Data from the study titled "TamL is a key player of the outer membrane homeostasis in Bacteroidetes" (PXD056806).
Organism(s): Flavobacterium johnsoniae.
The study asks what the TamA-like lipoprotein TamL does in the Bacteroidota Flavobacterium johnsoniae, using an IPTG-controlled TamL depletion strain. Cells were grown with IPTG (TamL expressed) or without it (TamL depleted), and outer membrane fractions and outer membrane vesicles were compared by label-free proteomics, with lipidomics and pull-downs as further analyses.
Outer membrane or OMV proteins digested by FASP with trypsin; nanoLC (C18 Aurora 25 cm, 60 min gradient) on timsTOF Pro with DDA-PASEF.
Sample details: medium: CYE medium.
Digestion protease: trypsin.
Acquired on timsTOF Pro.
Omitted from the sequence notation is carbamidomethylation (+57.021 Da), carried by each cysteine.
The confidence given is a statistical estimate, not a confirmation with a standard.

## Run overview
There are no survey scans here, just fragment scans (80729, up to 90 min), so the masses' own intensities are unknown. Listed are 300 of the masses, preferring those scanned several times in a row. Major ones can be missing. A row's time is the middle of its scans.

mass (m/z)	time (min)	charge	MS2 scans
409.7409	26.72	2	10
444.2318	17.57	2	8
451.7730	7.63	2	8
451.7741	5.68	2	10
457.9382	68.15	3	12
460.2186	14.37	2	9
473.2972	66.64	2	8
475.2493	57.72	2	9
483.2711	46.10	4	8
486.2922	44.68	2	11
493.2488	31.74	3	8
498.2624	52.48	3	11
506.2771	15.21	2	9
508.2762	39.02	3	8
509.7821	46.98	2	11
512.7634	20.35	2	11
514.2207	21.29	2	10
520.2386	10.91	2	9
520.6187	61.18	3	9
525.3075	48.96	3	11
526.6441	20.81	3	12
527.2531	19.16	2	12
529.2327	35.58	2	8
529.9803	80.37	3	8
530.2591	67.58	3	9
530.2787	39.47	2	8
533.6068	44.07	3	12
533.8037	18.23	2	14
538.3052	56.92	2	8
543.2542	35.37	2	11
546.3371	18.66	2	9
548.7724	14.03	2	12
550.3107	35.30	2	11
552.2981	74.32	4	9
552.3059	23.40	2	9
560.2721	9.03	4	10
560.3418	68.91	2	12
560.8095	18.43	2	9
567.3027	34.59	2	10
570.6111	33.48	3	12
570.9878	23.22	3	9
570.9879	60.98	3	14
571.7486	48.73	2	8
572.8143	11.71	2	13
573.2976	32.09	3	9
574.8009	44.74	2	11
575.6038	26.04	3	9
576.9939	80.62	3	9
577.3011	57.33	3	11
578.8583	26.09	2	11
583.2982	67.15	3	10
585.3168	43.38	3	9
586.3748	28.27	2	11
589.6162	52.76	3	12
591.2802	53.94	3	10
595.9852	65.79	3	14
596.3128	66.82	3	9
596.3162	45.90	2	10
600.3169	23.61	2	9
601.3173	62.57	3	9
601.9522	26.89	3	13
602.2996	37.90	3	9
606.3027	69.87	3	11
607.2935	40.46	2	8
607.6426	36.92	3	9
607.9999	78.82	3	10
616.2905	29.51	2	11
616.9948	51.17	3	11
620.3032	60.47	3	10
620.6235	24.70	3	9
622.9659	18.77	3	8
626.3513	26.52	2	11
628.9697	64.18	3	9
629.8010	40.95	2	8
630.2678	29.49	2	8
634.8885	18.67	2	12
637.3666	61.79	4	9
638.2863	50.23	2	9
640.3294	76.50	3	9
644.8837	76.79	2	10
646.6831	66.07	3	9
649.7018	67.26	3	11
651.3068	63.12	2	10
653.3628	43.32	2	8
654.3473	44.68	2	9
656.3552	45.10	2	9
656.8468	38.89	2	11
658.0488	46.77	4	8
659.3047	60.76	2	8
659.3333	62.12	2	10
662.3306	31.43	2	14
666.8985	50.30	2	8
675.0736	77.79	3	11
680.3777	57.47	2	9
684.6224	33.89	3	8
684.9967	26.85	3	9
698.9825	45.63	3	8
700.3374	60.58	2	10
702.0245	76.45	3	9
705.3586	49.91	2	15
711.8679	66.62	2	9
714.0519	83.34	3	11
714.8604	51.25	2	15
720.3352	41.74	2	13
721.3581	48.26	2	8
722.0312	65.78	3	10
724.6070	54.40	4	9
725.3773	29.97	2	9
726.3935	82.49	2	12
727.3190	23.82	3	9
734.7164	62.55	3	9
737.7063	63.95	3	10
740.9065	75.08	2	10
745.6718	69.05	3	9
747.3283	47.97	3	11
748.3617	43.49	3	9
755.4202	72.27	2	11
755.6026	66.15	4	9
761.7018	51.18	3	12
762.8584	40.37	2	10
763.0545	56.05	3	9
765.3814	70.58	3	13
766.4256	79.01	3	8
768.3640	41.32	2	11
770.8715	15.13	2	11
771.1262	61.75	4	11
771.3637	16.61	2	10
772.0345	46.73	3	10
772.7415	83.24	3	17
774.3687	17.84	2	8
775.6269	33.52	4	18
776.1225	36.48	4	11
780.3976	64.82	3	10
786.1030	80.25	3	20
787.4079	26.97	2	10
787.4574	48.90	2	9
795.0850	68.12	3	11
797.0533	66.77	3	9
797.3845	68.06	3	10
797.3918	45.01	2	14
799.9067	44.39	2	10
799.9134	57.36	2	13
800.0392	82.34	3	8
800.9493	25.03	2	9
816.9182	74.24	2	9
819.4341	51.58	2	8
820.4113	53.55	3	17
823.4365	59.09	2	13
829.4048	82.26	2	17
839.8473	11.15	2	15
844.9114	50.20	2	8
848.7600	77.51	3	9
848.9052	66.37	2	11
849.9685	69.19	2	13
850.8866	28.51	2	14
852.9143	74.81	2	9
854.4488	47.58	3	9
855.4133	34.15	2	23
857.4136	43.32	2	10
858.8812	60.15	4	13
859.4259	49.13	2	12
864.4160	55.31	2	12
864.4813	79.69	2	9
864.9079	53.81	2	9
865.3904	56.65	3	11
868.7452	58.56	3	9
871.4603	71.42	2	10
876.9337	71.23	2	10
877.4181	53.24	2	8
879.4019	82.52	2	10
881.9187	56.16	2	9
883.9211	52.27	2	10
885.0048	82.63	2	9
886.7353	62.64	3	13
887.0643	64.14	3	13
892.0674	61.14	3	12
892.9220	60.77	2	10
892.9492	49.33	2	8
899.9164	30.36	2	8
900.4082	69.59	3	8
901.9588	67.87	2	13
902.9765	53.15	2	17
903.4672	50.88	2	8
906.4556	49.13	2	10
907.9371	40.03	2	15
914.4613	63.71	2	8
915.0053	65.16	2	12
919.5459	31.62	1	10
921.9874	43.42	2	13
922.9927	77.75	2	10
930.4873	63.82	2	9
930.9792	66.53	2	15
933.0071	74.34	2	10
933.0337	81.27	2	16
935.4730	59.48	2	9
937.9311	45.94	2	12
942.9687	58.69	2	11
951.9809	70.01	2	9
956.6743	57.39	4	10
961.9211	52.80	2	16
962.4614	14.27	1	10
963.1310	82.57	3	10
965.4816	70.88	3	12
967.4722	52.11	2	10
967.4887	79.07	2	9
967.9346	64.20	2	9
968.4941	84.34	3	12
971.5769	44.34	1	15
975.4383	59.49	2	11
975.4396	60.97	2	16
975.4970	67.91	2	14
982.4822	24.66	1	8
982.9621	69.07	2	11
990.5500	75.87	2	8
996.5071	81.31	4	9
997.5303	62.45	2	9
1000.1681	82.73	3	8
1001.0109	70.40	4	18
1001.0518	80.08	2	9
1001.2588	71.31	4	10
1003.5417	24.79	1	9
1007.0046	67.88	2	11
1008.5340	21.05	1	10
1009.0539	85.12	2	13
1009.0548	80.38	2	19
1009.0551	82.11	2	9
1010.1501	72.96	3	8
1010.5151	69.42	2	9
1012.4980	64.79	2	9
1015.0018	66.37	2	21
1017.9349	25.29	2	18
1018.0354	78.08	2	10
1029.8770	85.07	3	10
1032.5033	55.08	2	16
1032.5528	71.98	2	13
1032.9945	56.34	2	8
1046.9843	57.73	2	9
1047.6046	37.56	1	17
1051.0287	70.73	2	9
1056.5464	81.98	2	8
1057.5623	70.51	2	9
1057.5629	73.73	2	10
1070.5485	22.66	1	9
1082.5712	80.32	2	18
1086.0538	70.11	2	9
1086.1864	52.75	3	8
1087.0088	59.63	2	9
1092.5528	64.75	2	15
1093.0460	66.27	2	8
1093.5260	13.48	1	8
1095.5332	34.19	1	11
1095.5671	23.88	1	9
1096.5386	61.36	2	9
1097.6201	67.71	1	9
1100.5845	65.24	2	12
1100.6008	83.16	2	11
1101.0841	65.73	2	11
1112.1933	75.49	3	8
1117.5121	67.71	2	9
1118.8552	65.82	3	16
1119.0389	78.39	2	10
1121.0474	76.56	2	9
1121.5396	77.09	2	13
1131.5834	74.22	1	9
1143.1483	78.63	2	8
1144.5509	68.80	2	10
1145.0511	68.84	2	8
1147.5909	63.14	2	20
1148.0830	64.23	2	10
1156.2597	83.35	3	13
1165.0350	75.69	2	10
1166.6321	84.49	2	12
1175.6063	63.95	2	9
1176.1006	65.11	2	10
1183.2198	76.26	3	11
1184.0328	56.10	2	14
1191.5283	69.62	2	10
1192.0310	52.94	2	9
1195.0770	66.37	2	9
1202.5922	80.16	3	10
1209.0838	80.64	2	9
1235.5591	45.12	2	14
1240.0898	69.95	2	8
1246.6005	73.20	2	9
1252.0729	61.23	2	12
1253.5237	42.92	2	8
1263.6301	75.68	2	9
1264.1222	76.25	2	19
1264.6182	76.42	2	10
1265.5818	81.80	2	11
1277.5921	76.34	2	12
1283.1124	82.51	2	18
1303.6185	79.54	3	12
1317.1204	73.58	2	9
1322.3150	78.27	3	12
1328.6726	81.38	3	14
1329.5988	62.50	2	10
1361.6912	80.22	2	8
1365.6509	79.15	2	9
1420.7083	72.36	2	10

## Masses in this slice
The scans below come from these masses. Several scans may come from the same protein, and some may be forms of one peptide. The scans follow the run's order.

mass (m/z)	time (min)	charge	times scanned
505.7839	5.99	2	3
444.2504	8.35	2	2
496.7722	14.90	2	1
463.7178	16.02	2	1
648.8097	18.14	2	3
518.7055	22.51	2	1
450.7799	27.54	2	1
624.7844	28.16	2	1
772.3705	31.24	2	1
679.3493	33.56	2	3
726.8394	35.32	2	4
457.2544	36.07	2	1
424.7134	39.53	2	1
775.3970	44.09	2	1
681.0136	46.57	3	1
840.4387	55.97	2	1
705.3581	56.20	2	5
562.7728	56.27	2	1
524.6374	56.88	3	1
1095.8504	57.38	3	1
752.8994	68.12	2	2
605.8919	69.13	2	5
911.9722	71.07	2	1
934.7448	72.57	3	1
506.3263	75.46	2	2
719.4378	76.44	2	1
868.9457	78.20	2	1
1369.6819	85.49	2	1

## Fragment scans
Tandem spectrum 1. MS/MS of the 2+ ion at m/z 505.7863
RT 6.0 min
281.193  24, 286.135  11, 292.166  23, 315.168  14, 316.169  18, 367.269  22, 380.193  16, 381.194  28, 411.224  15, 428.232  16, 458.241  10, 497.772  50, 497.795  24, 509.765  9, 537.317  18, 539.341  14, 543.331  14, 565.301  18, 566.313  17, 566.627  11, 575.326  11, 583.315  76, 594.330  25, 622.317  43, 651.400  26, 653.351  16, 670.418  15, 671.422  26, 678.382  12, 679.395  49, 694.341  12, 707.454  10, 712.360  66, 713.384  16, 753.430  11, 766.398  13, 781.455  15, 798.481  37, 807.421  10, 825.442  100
Assignments: 825.442 = y7, 583.315 = y5, 712.360 = y6, 281.193 = b3-H2O, 292.166 = y5++, 565.301 = b5, 380.193 = int LEH, 411.224 = b4-NH3, 315.168 = y3-H2O, 678.382 = b6, 694.341 = y6-H2O, 807.421 = b7
Top candidate: GKLEHIEGK, probability 0.99

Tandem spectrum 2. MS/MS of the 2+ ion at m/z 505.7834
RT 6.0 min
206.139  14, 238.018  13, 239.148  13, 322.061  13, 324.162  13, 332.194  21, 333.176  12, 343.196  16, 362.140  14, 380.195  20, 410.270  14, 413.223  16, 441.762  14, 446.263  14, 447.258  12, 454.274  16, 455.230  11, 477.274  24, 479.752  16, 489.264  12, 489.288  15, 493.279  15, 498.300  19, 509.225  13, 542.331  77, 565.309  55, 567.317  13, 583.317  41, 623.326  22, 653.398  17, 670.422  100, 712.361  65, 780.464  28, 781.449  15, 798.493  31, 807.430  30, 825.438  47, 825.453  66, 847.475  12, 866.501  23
Same precursor as scan 1 and at about the same time. Recurring here: that scan's b5, b7, y5, y6 and y7.
Assignments: 825.453 = y7, 712.361 = y6, 565.309 = b5, 583.317 = y5, 807.430 = b7, 477.274 = y8++, 380.195 = int LEH, 413.223 = y7++, 493.279 = int LEHI, 446.263 = y4, 333.176 = y3
Top candidate: GKLEHIEGK, probability 0.99

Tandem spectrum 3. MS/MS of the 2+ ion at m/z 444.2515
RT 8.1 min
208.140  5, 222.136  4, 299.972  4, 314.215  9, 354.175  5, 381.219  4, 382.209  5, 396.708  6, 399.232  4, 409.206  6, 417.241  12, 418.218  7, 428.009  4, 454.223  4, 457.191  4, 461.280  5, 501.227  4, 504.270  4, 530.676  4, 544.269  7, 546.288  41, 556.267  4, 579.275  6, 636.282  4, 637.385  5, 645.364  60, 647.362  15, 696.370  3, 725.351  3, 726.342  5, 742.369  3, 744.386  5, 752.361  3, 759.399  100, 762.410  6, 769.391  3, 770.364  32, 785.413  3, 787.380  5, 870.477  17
Assignments: 759.399 = y6, 645.364 = y5, 546.288 = y4, 417.241 = y3, 314.215 = a3, 399.232 = y3-H2O, 454.223 = b4-NH3, 742.369 = y6-NH3
Top candidate: KNVEELR, probability 0.95

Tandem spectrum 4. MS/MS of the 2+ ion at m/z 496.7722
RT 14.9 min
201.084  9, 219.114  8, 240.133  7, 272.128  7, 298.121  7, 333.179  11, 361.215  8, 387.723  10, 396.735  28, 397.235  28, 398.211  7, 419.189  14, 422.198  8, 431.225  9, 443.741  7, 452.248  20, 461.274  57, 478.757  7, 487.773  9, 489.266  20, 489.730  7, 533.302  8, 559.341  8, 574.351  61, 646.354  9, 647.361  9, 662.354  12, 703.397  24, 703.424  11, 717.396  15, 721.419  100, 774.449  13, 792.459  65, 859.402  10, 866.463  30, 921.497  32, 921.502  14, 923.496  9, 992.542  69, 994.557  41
Assignments: 721.419 = y6, 992.542 = prec, 792.459 = y7, 574.351 = y5, 461.274 = y4, 397.235 = y7++ 13C, 396.735 = y7++, 452.248 = y8-H2O++, 717.396 = b7, 921.502 = y8, 419.189 = b4, 774.449 = y7-H2O, 333.179 = y3, 703.424 = y6-H2O, 387.723 = y7-H2O++, 487.773 = prec-H2O++, 201.084 = b2, 361.215 = y6++, 219.114 = int AF, 272.128 = b3
Top candidate: AEAFLKGEK, probability 0.99

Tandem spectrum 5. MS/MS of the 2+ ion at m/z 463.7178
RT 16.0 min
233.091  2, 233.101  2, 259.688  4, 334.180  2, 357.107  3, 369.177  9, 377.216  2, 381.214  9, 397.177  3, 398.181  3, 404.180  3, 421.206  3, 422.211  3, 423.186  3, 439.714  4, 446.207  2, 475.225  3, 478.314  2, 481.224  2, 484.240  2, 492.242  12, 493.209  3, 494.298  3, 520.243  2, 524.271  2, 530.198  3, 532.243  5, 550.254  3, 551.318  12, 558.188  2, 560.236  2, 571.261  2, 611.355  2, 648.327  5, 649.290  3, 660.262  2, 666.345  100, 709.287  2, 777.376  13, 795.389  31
Assignments: 666.345 = y6, 795.389 = y7, 777.376 = y7-H2O, 551.318 = y5, 381.214 = y3, 494.298 = y4, 709.287 = b6, 334.180 = int GIY
Top candidate: MEN(+0.98)GIYAK, probability 0.99

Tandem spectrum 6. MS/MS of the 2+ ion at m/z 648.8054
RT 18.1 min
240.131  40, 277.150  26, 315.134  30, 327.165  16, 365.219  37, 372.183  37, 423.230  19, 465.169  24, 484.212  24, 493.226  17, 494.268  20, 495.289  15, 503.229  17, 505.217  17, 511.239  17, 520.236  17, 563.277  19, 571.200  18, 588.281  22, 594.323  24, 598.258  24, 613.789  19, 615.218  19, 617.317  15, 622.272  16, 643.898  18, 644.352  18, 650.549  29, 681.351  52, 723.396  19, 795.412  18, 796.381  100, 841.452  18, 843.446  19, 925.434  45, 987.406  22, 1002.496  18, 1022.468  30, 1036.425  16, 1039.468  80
Assignments: 796.381 = y7, 1039.468 = y9, 681.351 = y6, 925.434 = y8, 240.131 = b3-H2O, 365.219 = y3, 372.183 = b4, 277.150 = y2-NH3, 484.212 = b5-NH3, 594.323 = y5, 598.258 = b6-H2O, 511.239 = y9-H2O++, 520.236 = y9++
Top candidate: ASVNEN(+0.98)STQAFK, probability 0.98

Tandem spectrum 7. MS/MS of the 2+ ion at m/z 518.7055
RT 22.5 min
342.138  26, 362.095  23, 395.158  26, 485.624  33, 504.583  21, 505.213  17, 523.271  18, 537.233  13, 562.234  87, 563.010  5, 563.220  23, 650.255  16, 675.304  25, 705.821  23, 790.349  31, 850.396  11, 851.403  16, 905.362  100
Assignments: 905.362 = y8, 562.234 = y5, 790.349 = y7, 342.138 = y3, 675.304 = y6, 362.095 = b3, 505.213 = y4
Top candidate: MDDIGYGEH, probability 0.99

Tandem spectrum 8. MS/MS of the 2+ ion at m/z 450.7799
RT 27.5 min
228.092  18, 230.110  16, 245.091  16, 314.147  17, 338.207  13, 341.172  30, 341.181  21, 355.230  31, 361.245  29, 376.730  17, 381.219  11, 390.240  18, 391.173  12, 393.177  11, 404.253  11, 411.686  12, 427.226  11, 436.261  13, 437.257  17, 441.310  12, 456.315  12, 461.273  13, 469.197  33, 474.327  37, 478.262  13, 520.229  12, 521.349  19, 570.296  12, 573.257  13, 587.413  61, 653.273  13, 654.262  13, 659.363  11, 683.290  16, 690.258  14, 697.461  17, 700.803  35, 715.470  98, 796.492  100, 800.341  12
Assignments: 715.470 = y6, 587.413 = y5, 474.327 = y4, 361.245 = y3, 314.147 = b3, 697.461 = y6-H2O, 441.310 = int IIIT, 456.315 = y4-H2O, 427.226 = b4
Top candidate: NAQIIITK, probability 0.98

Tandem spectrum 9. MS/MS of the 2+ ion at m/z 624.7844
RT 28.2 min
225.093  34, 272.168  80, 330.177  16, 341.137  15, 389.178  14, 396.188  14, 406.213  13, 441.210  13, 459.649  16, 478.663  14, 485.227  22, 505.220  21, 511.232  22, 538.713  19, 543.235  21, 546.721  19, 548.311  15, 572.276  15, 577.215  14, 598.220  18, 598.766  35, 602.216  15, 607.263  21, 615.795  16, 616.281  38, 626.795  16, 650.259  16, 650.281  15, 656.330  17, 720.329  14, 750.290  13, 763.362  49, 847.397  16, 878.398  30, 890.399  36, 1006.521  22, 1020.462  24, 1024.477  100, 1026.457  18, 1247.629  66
Assignments: 1024.477 = y8, 763.362 = y6, 616.281 = prec-NH3++, 650.281 = y5, 572.276 = y9-H2O++, 389.178 = y3-NH3, 406.213 = y3
Top candidate: SHFNLDEQMK, probability 0.90

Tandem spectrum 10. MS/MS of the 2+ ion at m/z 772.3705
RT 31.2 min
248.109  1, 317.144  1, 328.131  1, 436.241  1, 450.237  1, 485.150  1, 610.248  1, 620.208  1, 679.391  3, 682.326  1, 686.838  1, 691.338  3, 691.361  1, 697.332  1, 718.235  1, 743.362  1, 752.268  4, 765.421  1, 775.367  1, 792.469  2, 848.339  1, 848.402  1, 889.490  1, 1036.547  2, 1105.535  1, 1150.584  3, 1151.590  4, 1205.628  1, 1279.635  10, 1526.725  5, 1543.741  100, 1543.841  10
Assignments: 1543.741 = prec, 1279.635 = y11, 1151.590 = y10 13C, 752.268 = b6, 1150.584 = y10, 679.391 = y6, 1036.547 = y9, 792.469 = y7, 682.326 = y12-NH3++, 848.339 = b7-NH3, 889.490 = y8-H2O, 450.237 = y4, 620.208 = b5-NH3
Top candidate: YTENEDIKTFAGR, probability 0.99

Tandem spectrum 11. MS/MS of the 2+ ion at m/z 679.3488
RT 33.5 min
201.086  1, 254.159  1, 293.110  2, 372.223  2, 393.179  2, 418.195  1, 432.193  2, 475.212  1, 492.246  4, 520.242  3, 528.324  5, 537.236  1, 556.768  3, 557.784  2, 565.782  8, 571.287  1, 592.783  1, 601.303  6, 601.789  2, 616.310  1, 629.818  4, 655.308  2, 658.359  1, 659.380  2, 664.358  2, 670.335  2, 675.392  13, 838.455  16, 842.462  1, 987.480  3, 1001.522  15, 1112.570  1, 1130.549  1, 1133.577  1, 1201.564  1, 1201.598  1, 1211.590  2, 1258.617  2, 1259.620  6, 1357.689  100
Assignments: 1357.689 = prec, 838.455 = y6, 1001.522 = y7, 675.392 = y5, 565.782 = y8++, 601.303 = y9++, 528.324 = y4, 629.818 = y10++, 492.246 = a5, 520.242 = b5, 670.335 = prec-H2O++, 1258.617 = y10, 372.223 = y3, 1211.590 = b10, 592.783 = y9-NH3++, 1201.598 = y9, 658.359 = y5-NH3, 1130.549 = y8
Top candidate: VGAEYYFRPQK, probability 0.99

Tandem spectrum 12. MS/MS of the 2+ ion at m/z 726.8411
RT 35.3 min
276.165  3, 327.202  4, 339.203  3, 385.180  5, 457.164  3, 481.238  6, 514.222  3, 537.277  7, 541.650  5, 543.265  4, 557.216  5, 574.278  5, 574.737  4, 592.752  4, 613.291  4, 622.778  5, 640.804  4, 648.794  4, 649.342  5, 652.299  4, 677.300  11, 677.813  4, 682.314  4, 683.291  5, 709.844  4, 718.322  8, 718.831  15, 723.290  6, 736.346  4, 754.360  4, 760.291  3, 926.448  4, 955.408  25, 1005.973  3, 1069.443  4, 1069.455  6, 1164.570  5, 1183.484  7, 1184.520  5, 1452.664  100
Assignments: 1452.664 = prec, 955.408 = y8, 677.300 = y13++, 718.322 = prec-NH3++, 537.277 = y4, 1183.484 = y11, 481.238 = b6-NH3, 1069.455 = y9, 683.291 = b8-NH3, 648.794 = y12++, 327.202 = b4, 652.299 = y5, 682.314 = b8-H2O, 613.291 = b7, 276.165 = y2
Top candidate: VGLGGNDSTDFNTR, probability 0.99

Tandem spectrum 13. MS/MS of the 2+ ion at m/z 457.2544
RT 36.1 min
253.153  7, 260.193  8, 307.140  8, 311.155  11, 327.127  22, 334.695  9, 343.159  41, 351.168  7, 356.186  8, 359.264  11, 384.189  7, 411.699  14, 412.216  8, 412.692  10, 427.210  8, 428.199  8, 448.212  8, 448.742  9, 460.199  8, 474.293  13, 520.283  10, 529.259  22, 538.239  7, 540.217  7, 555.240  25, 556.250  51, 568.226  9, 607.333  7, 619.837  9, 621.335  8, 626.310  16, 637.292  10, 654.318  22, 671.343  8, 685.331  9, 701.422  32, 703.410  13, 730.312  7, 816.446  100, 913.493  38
Assignments: 816.446 = y7, 343.159 = int DNI, 913.493 = prec, 701.422 = y6, 555.240 = b5, 327.127 = b3, 654.318 = b6, 626.310 = a6, 474.293 = y4, 359.264 = y3, 637.292 = b6-NH3, 448.742 = prec-NH3++, 260.193 = y2
Top candidate: PDNIDVLK, probability 0.99

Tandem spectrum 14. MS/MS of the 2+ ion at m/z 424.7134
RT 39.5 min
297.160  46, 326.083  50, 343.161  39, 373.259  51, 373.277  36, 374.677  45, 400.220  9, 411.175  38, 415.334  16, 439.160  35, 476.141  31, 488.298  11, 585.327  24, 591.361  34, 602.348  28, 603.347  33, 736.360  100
Assignments: 373.277 = y3, 476.141 = b4, 602.348 = y5, 585.327 = y5-NH3
Top candidate: DMNDLIK, probability 0.90

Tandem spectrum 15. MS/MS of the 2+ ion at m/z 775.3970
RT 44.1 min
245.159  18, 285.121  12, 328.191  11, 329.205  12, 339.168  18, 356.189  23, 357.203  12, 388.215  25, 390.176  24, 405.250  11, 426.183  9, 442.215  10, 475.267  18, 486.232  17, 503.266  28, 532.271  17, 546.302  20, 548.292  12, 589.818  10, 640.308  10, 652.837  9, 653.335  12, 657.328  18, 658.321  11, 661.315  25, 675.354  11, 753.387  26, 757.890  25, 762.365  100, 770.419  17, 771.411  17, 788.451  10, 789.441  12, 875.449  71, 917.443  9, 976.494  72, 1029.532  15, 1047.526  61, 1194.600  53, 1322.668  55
Assignments: 762.365 = y8, 976.494 = y10, 875.449 = y9, 1047.526 = y11, 1322.668 = y13, 1194.600 = y12, 503.266 = b4, 388.215 = y4, 661.315 = y7, 390.176 = int NQF, 356.189 = b3, 475.267 = a4, 657.328 = b6-H2O, 339.168 = b3-NH3, 486.232 = b4-NH3, 770.419 = b7-H2O, 771.411 = b7-NH3, 532.271 = y6, 1029.532 = y11-H2O, 653.335 = y13-H2O++ 13C, 328.191 = a3, 658.321 = b6-NH3, 675.354 = b6, 652.837 = y13-H2O++
Top candidate: LNQFATITEGSGPSK, probability 0.99

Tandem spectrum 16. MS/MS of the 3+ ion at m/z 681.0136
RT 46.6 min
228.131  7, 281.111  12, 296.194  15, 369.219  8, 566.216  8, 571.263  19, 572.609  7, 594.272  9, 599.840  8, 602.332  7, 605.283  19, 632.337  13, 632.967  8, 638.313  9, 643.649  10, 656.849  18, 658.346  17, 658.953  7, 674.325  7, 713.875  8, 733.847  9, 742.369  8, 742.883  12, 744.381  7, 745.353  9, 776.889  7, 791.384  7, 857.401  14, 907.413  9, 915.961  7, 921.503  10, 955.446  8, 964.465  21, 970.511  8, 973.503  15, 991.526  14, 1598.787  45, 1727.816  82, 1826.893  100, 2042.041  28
Assignments: 1826.893 = y16, 1727.816 = y15, 1598.787 = y14, 964.465 = y17++, 656.849 = y11++, 973.503 = y8, 296.194 = b3-H2O, 632.337 = y5, 742.369 = y13++, 955.446 = b9, 713.875 = y12++, 791.384 = y14-NH3++
Top candidate: LTVEDGNPEINVQVDRDK, probability 0.99

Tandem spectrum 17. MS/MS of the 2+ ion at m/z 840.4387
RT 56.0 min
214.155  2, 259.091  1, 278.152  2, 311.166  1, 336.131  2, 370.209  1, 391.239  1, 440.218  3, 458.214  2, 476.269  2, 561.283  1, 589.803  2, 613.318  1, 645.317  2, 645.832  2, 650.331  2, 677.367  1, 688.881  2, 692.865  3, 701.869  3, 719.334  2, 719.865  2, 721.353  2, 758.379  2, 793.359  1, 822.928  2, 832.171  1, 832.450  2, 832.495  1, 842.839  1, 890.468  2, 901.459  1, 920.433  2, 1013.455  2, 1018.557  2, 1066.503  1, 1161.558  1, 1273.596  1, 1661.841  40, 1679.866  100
Assignments: 1679.866 = prec, 440.218 = b4-H2O, 701.869 = b12++, 692.865 = b12-H2O++, 214.155 = a2, 278.152 = y2, 890.468 = y7, 1018.557 = y8, 719.865 = y12++, 645.317 = b11++, 758.379 = b13-H2O++, 311.166 = b3-H2O, 391.239 = y3, 901.459 = b8-H2O, 1161.558 = b10
Top candidate: QISEFGKEEIQIMK, probability 0.90

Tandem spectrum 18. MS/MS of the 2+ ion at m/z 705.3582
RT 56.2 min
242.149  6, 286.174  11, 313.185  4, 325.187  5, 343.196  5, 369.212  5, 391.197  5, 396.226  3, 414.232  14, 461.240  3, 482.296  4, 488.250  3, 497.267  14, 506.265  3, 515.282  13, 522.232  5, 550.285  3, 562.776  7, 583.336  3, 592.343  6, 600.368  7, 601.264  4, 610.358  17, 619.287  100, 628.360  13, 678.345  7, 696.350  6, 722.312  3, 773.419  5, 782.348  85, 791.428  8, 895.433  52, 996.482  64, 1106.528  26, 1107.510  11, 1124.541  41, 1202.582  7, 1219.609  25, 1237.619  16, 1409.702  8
Assignments: 619.287 = y5, 782.348 = y6, 996.482 = y8, 895.433 = y7, 1124.541 = y9, 1106.528 = y9-H2O, 1219.609 = y10-H2O, 610.358 = b6-H2O, 1237.619 = y10, 497.267 = b5-H2O, 414.232 = b4, 515.282 = b5, 628.360 = b6, 286.174 = b3, 1107.510 = y9-NH3, 1409.702 = prec, 791.428 = b7, 562.776 = y9++, 600.368 = a6, 242.149 = int IQ, 696.350 = prec-H2O++, 391.197 = y3, 325.187 = int IQT-H2O, 773.419 = b7-H2O, 343.196 = int IQT, 522.232 = y4, 313.185 = int AIQ, 396.226 = b4-H2O
Top candidate: TAIQTLYPMTDR, probability 0.99

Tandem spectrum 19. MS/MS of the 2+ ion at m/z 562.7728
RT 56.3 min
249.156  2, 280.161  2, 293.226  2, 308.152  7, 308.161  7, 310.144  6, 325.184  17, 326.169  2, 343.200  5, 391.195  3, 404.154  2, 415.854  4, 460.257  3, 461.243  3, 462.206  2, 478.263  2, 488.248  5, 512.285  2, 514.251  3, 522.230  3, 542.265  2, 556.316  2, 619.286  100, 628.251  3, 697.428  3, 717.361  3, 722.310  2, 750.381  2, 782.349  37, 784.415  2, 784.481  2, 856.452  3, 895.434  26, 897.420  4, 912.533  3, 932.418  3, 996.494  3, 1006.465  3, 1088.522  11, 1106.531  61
Relative to scan 18, the neutral mass is about 285.17 Da lighter. Recurring here: that scan's y3, y4, y5, y6, y7 and y8.
Assignments: 619.286 = y5, 782.349 = y6, 895.434 = y7, 325.184 = b3-H2O, 310.144 = y5++, 343.200 = b3, 488.248 = b4-H2O, 522.230 = y4, 996.494 = y8, 391.195 = y3, 932.418 = b8-H2O, 326.169 = b3-NH3
Top candidate: QTLYPMTDR, probability 0.99

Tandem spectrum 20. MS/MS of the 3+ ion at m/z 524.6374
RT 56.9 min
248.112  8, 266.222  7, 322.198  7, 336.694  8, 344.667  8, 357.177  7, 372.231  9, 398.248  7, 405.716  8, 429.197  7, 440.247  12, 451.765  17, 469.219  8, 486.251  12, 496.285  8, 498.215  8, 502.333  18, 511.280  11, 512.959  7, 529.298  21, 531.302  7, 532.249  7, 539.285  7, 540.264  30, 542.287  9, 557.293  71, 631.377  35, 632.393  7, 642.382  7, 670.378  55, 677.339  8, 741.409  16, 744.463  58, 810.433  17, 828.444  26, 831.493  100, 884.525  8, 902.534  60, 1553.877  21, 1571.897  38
Assignments: 831.493 = y7, 557.293 = b5, 902.534 = y8, 744.463 = y6, 670.378 = b6, 1571.897 = prec, 631.377 = y5, 540.264 = b5-NH3, 828.444 = b8, 529.298 = a5, 502.333 = y4, 810.433 = b8-H2O, 451.765 = y8++, 741.409 = b7, 486.251 = b4, 884.525 = y8-H2O, 405.716 = b8-H2O++, 642.382 = a6, 429.197 = int IEDA, 539.285 = b5-H2O, 357.177 = int LEN
Top candidate: KIEDAIASLENIKK, probability 0.99

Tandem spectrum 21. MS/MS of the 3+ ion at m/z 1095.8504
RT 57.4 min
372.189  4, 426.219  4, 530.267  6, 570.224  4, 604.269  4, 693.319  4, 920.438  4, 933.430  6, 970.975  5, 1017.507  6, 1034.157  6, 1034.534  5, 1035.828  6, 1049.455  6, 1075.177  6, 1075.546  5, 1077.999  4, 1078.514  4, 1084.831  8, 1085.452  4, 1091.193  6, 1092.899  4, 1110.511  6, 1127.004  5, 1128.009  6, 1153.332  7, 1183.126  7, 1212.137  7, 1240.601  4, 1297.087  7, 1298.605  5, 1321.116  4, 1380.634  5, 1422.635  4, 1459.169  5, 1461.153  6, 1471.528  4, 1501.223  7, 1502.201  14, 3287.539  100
Assignments: 1297.087 = y23++, 1501.223 = y27++, 1034.157 = y28+++, 530.267 = b6, 1127.004 = y20++, 920.438 = b9, 693.319 = b7, 372.189 = b4
Top candidate: NAVSASYLNISTSNPGQAPM(+15.99)HYGYVEYAHK, probability 0.60; something unlisted, probability 0.40

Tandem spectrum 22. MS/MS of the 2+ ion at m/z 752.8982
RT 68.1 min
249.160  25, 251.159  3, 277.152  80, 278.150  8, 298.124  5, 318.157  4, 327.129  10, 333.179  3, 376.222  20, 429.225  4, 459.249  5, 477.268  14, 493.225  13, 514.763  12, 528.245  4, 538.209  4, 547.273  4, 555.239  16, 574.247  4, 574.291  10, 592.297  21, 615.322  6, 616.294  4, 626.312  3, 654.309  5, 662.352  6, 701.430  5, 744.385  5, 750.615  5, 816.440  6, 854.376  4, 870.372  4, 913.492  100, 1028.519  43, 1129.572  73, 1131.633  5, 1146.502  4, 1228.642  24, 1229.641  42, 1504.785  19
Assignments: 913.492 = y8, 277.152 = b2, 1129.572 = y10, 1028.519 = y9, 249.160 = a2, 1228.642 = y11, 592.297 = b5, 376.222 = b3, 1504.785 = prec, 555.239 = int PDNID, 477.268 = b4, 514.763 = y9++, 574.291 = b5-H2O, 327.129 = int PDN, 816.440 = y7, 662.352 = y12-H2O++, 654.309 = int PDNIDV, 744.385 = prec-NH3++
Top candidate: YLVTDPDNIDVLK, probability 0.99

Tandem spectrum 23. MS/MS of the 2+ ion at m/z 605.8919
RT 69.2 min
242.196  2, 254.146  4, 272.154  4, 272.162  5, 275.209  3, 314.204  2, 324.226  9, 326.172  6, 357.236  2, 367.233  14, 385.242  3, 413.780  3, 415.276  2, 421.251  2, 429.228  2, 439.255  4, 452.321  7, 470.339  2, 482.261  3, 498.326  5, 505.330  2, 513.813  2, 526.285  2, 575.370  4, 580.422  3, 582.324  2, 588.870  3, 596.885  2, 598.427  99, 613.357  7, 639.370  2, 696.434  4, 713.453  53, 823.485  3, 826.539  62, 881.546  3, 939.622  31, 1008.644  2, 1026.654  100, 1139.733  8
Assignments: 1026.654 = y9, 598.427 = y5, 826.539 = y7, 713.453 = y6, 939.622 = y8, 367.233 = b4-H2O, 324.226 = int PLL, 1139.733 = y10, 452.321 = int PLLK, 613.357 = b6, 326.172 = int IDP, 498.326 = b5, 272.162 = b3, 254.146 = b3-H2O, 439.255 = int LIDP, 696.434 = y6-NH3, 413.780 = y7++, 385.242 = b4, 823.485 = b8, 275.209 = y2, 314.204 = int LSL, 357.236 = y6++, 596.885 = prec-H2O++, 1008.644 = y9-H2O
Top candidate: ALSLIDPLLKK, probability 0.99

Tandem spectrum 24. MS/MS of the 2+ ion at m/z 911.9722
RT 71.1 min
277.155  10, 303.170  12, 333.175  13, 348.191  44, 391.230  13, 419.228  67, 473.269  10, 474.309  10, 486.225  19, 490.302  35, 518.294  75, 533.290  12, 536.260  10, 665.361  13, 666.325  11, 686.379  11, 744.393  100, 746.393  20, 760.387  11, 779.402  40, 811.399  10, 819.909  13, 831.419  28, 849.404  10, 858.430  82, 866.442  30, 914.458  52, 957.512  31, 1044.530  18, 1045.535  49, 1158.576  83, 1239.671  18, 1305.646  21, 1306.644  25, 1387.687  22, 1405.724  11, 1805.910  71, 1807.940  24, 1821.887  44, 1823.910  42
Assignments: 744.393 = y7, 1158.576 = y11, 858.430 = y8, 518.294 = b5, 419.228 = b4, 348.191 = b3, 779.402 = b7, 490.302 = a5, 957.512 = y9, 866.442 = b8, 1306.644 = y12 13C, 1387.687 = y13-NH3, 1305.646 = y12, 1044.530 = y10, 333.175 = y3, 391.230 = a4, 819.909 = y15++, 665.361 = b6, 533.290 = y5, 277.155 = int LY, 849.404 = b8-NH3, 811.399 = y15-NH3++
Top candidate: ALYAVFNSVNPNSIDAK, probability 0.99

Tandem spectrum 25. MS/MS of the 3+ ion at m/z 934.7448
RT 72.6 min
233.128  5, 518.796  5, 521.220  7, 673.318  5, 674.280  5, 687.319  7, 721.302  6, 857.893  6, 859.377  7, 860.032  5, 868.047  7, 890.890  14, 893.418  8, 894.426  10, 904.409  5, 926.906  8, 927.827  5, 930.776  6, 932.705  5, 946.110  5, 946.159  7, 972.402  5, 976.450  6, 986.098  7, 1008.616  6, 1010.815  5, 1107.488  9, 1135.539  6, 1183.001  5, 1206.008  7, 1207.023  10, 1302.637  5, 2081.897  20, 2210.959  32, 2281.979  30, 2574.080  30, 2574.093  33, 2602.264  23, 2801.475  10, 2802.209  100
Assignments: 2802.209 = prec, 2574.093 = y22, 2210.959 = y19, 2281.979 = y20, 2081.897 = y18, 890.890 = y15++, 893.418 = y8, 1206.008 = y21++, 687.319 = y12++, 521.220 = b4, 1135.539 = y10, 721.302 = b6
Top candidate: IDYEAEMVADYEHTELSEDGFNPK, probability 0.90

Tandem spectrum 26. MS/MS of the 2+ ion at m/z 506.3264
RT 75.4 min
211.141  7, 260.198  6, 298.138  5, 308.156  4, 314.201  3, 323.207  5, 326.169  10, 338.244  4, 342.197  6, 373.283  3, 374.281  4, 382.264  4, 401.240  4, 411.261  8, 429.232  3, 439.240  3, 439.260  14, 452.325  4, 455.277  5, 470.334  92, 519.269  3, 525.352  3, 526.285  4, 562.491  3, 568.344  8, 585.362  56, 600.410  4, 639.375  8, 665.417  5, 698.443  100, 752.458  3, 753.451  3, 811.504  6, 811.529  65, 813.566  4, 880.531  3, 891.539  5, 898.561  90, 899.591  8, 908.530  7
Assignments: 698.443 = y6, 470.334 = y4, 898.561 = y8, 811.529 = y7, 585.362 = y5, 568.344 = y5-NH3, 639.375 = b6, 260.198 = y2, 452.325 = y4-H2O, 752.458 = b7, 373.283 = y3
Top candidate: LSLIDPLLK, probability 0.99

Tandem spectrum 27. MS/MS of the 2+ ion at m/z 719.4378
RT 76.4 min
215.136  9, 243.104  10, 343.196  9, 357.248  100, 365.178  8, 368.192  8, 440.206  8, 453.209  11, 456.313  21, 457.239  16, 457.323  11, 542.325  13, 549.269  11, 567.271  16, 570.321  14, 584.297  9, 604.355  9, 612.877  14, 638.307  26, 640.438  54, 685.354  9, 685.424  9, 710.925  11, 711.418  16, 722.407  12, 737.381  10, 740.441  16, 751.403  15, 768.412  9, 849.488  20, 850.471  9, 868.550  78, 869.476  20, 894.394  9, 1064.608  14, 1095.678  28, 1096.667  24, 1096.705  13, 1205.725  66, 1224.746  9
Assignments: 357.248 = y3, 868.550 = y8, 1205.725 = y11-H2O, 640.438 = y6, 1095.678 = y10, 456.313 = y4, 869.476 = b8, 457.239 = b4, 570.321 = b5, 1064.608 = b10-NH3, 542.325 = a5, 710.925 = prec-NH3++, 215.136 = b2, 685.354 = b6, 343.196 = b3, 440.206 = b4-NH3
Top candidate: TLQNLDIALVPLK, probability 0.99

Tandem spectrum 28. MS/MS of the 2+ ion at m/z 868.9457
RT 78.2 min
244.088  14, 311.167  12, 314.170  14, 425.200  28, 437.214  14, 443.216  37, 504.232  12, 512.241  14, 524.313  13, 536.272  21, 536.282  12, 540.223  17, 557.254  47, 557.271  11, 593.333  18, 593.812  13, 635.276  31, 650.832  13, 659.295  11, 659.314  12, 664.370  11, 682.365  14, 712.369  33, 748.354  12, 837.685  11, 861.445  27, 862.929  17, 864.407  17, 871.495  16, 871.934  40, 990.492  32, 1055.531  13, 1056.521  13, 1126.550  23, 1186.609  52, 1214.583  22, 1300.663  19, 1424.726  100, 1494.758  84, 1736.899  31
Assignments: 1494.758 = y14, 712.369 = y13++, 1126.550 = y10, 1300.663 = b13, 593.333 = b6-H2O, 437.214 = y3, 682.365 = b7, 314.170 = b3, 1055.531 = y9, 524.313 = b5, 536.282 = y4, 664.370 = b7-H2O
Top candidate: EIAPLSAGDSFLVFDR, probability 0.90

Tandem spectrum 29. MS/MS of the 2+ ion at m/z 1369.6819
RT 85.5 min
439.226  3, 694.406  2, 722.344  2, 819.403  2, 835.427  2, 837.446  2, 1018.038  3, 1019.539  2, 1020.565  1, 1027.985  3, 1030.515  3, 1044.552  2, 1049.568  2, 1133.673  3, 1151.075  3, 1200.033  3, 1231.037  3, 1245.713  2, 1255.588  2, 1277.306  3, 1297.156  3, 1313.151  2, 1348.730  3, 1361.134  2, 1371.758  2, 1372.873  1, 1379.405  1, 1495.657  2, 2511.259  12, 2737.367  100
Assignments: 2511.259 = y21, 439.226 = b4, 1245.713 = b12, 1044.552 = y17++, 1313.151 = y22++, 1019.539 = b10, 835.427 = b8, 722.344 = b7
Top candidate: INPNPDALLAIINVYYWTEDFEK, probability 0.90

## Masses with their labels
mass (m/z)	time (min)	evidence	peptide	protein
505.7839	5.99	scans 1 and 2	GKLEHIEGK	Acriflavin resistance protein (A5FKH7)
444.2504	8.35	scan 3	KNVEELR	Acriflavin resistance protein (A5FKH7)
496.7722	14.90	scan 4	AEAFLKGEK	Acriflavin resistance protein (A5FKH7)
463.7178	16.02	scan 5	MEN(+0.98)GIYAK	Peptidyl-prolyl cis-trans isomerase (A5FHU6)
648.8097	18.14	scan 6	ASVNEN(+0.98)STQAFK	YaiO beta-barrel domain-containing protein (A5FCY8)
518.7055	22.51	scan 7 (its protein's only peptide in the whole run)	MDDIGYGEH	Cytochrome d ubiquinol oxidase subunit II (A0A1J7CQA9) (rests on one peptide)
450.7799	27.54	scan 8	NAQIIITK	YaiO beta-barrel domain-containing protein (A5FCY8)
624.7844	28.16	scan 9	SHFNLDEQMK	Glycosyltransferase family 4 (A5FL46)
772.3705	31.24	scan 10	YTENEDIKTFAGR	YaiO beta-barrel domain-containing protein (A5FCY8)
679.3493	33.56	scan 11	VGAEYYFRPQK	YaiO beta-barrel domain-containing protein (A5FCY8)
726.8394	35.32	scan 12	VGLGGNDSTDFNTR	Secretion system C-terminal sorting domain-containing protein (A5FHZ4)
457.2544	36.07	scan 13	PDNIDVLK	YaiO beta-barrel domain-containing protein (A5FCY8)
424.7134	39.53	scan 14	DMNDLIK	Hypothetical lipoprotein (A5FFE1)
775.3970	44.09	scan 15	LNQFATITEGSGPSK	Acriflavin resistance protein (A5FKH7)
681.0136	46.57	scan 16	LTVEDGNPEINVQVDRDK	Acriflavin resistance protein (A5FKH7)
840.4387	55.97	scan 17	QISEFGKEEIQIMK	Glycosyltransferase family 4 (A5FL46)
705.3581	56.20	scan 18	TAIQTLYPMTDR	YaiO beta-barrel domain-containing protein (A5FCY8)
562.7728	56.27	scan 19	QTLYPMTDR	YaiO beta-barrel domain-containing protein (A5FCY8)
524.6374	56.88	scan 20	KIEDAIASLENIKK	Acriflavin resistance protein (A5FKH7)
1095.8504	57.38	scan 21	NAVSASYLNISTSNPGQAPM(+15.99)HYGYVEYAHK (uncertain)	YaiO beta-barrel domain-containing protein (A5FCY8), if the peptide is right
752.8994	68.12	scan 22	YLVTDPDNIDVLK	YaiO beta-barrel domain-containing protein (A5FCY8)
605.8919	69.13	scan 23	ALSLIDPLLKK	YaiO beta-barrel domain-containing protein (A5FCY8)
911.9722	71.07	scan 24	ALYAVFNSVNPNSIDAK	Hypothetical lipoprotein (A5FFE1)
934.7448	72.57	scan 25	IDYEAEMVADYEHTELSEDGFNPK	Acriflavin resistance protein (A5FKH7)
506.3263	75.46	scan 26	LSLIDPLLK	YaiO beta-barrel domain-containing protein (A5FCY8)
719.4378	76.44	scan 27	TLQNLDIALVPLK	Glycosyltransferase family 4 (A5FL46)
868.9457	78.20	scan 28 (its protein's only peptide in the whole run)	EIAPLSAGDSFLVFDR	Transcriptional regulator, AraC family (A0A1M5JGZ3) (rests on one peptide)
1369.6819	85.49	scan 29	INPNPDALLAIINVYYWTEDFEK	YaiO beta-barrel domain-containing protein (A5FCY8)

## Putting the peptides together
- Scans 1, 2, 3, 4, 15, 16, 20 and 25: 7 peptides of Acriflavin resistance protein (Fjoh_1268, A5FKH7). These scans cover residues 66-79, 234-240, 489-497, 588-596, 708-725, 791-805 and 1032-1055 of its 1058 residues.
- Scans 6, 8, 10, 11, 13, 18, 19, 22, 23, 26 and 29: 11 peptides of YaiO beta-barrel domain-containing protein (Fjoh_3923, A5FCY8). These scans cover residues 43-66, 76-110, 118-130, 152-163, 259-269 and 395-402 of its 404 residues. Scan 21 may belong here too.
- Scans 9, 17 and 27: 3 peptides of Glycosyltransferase family 4 (Fjoh_1038, A5FL46). These scans cover residues 288-300, 356-369 and 378-387 of its 395 residues.
- Scans 14 and 24: 2 peptides of Hypothetical lipoprotein (Fjoh_3066, A5FFE1). These scans cover residues 119-135 and 174-180 of its 230 residues.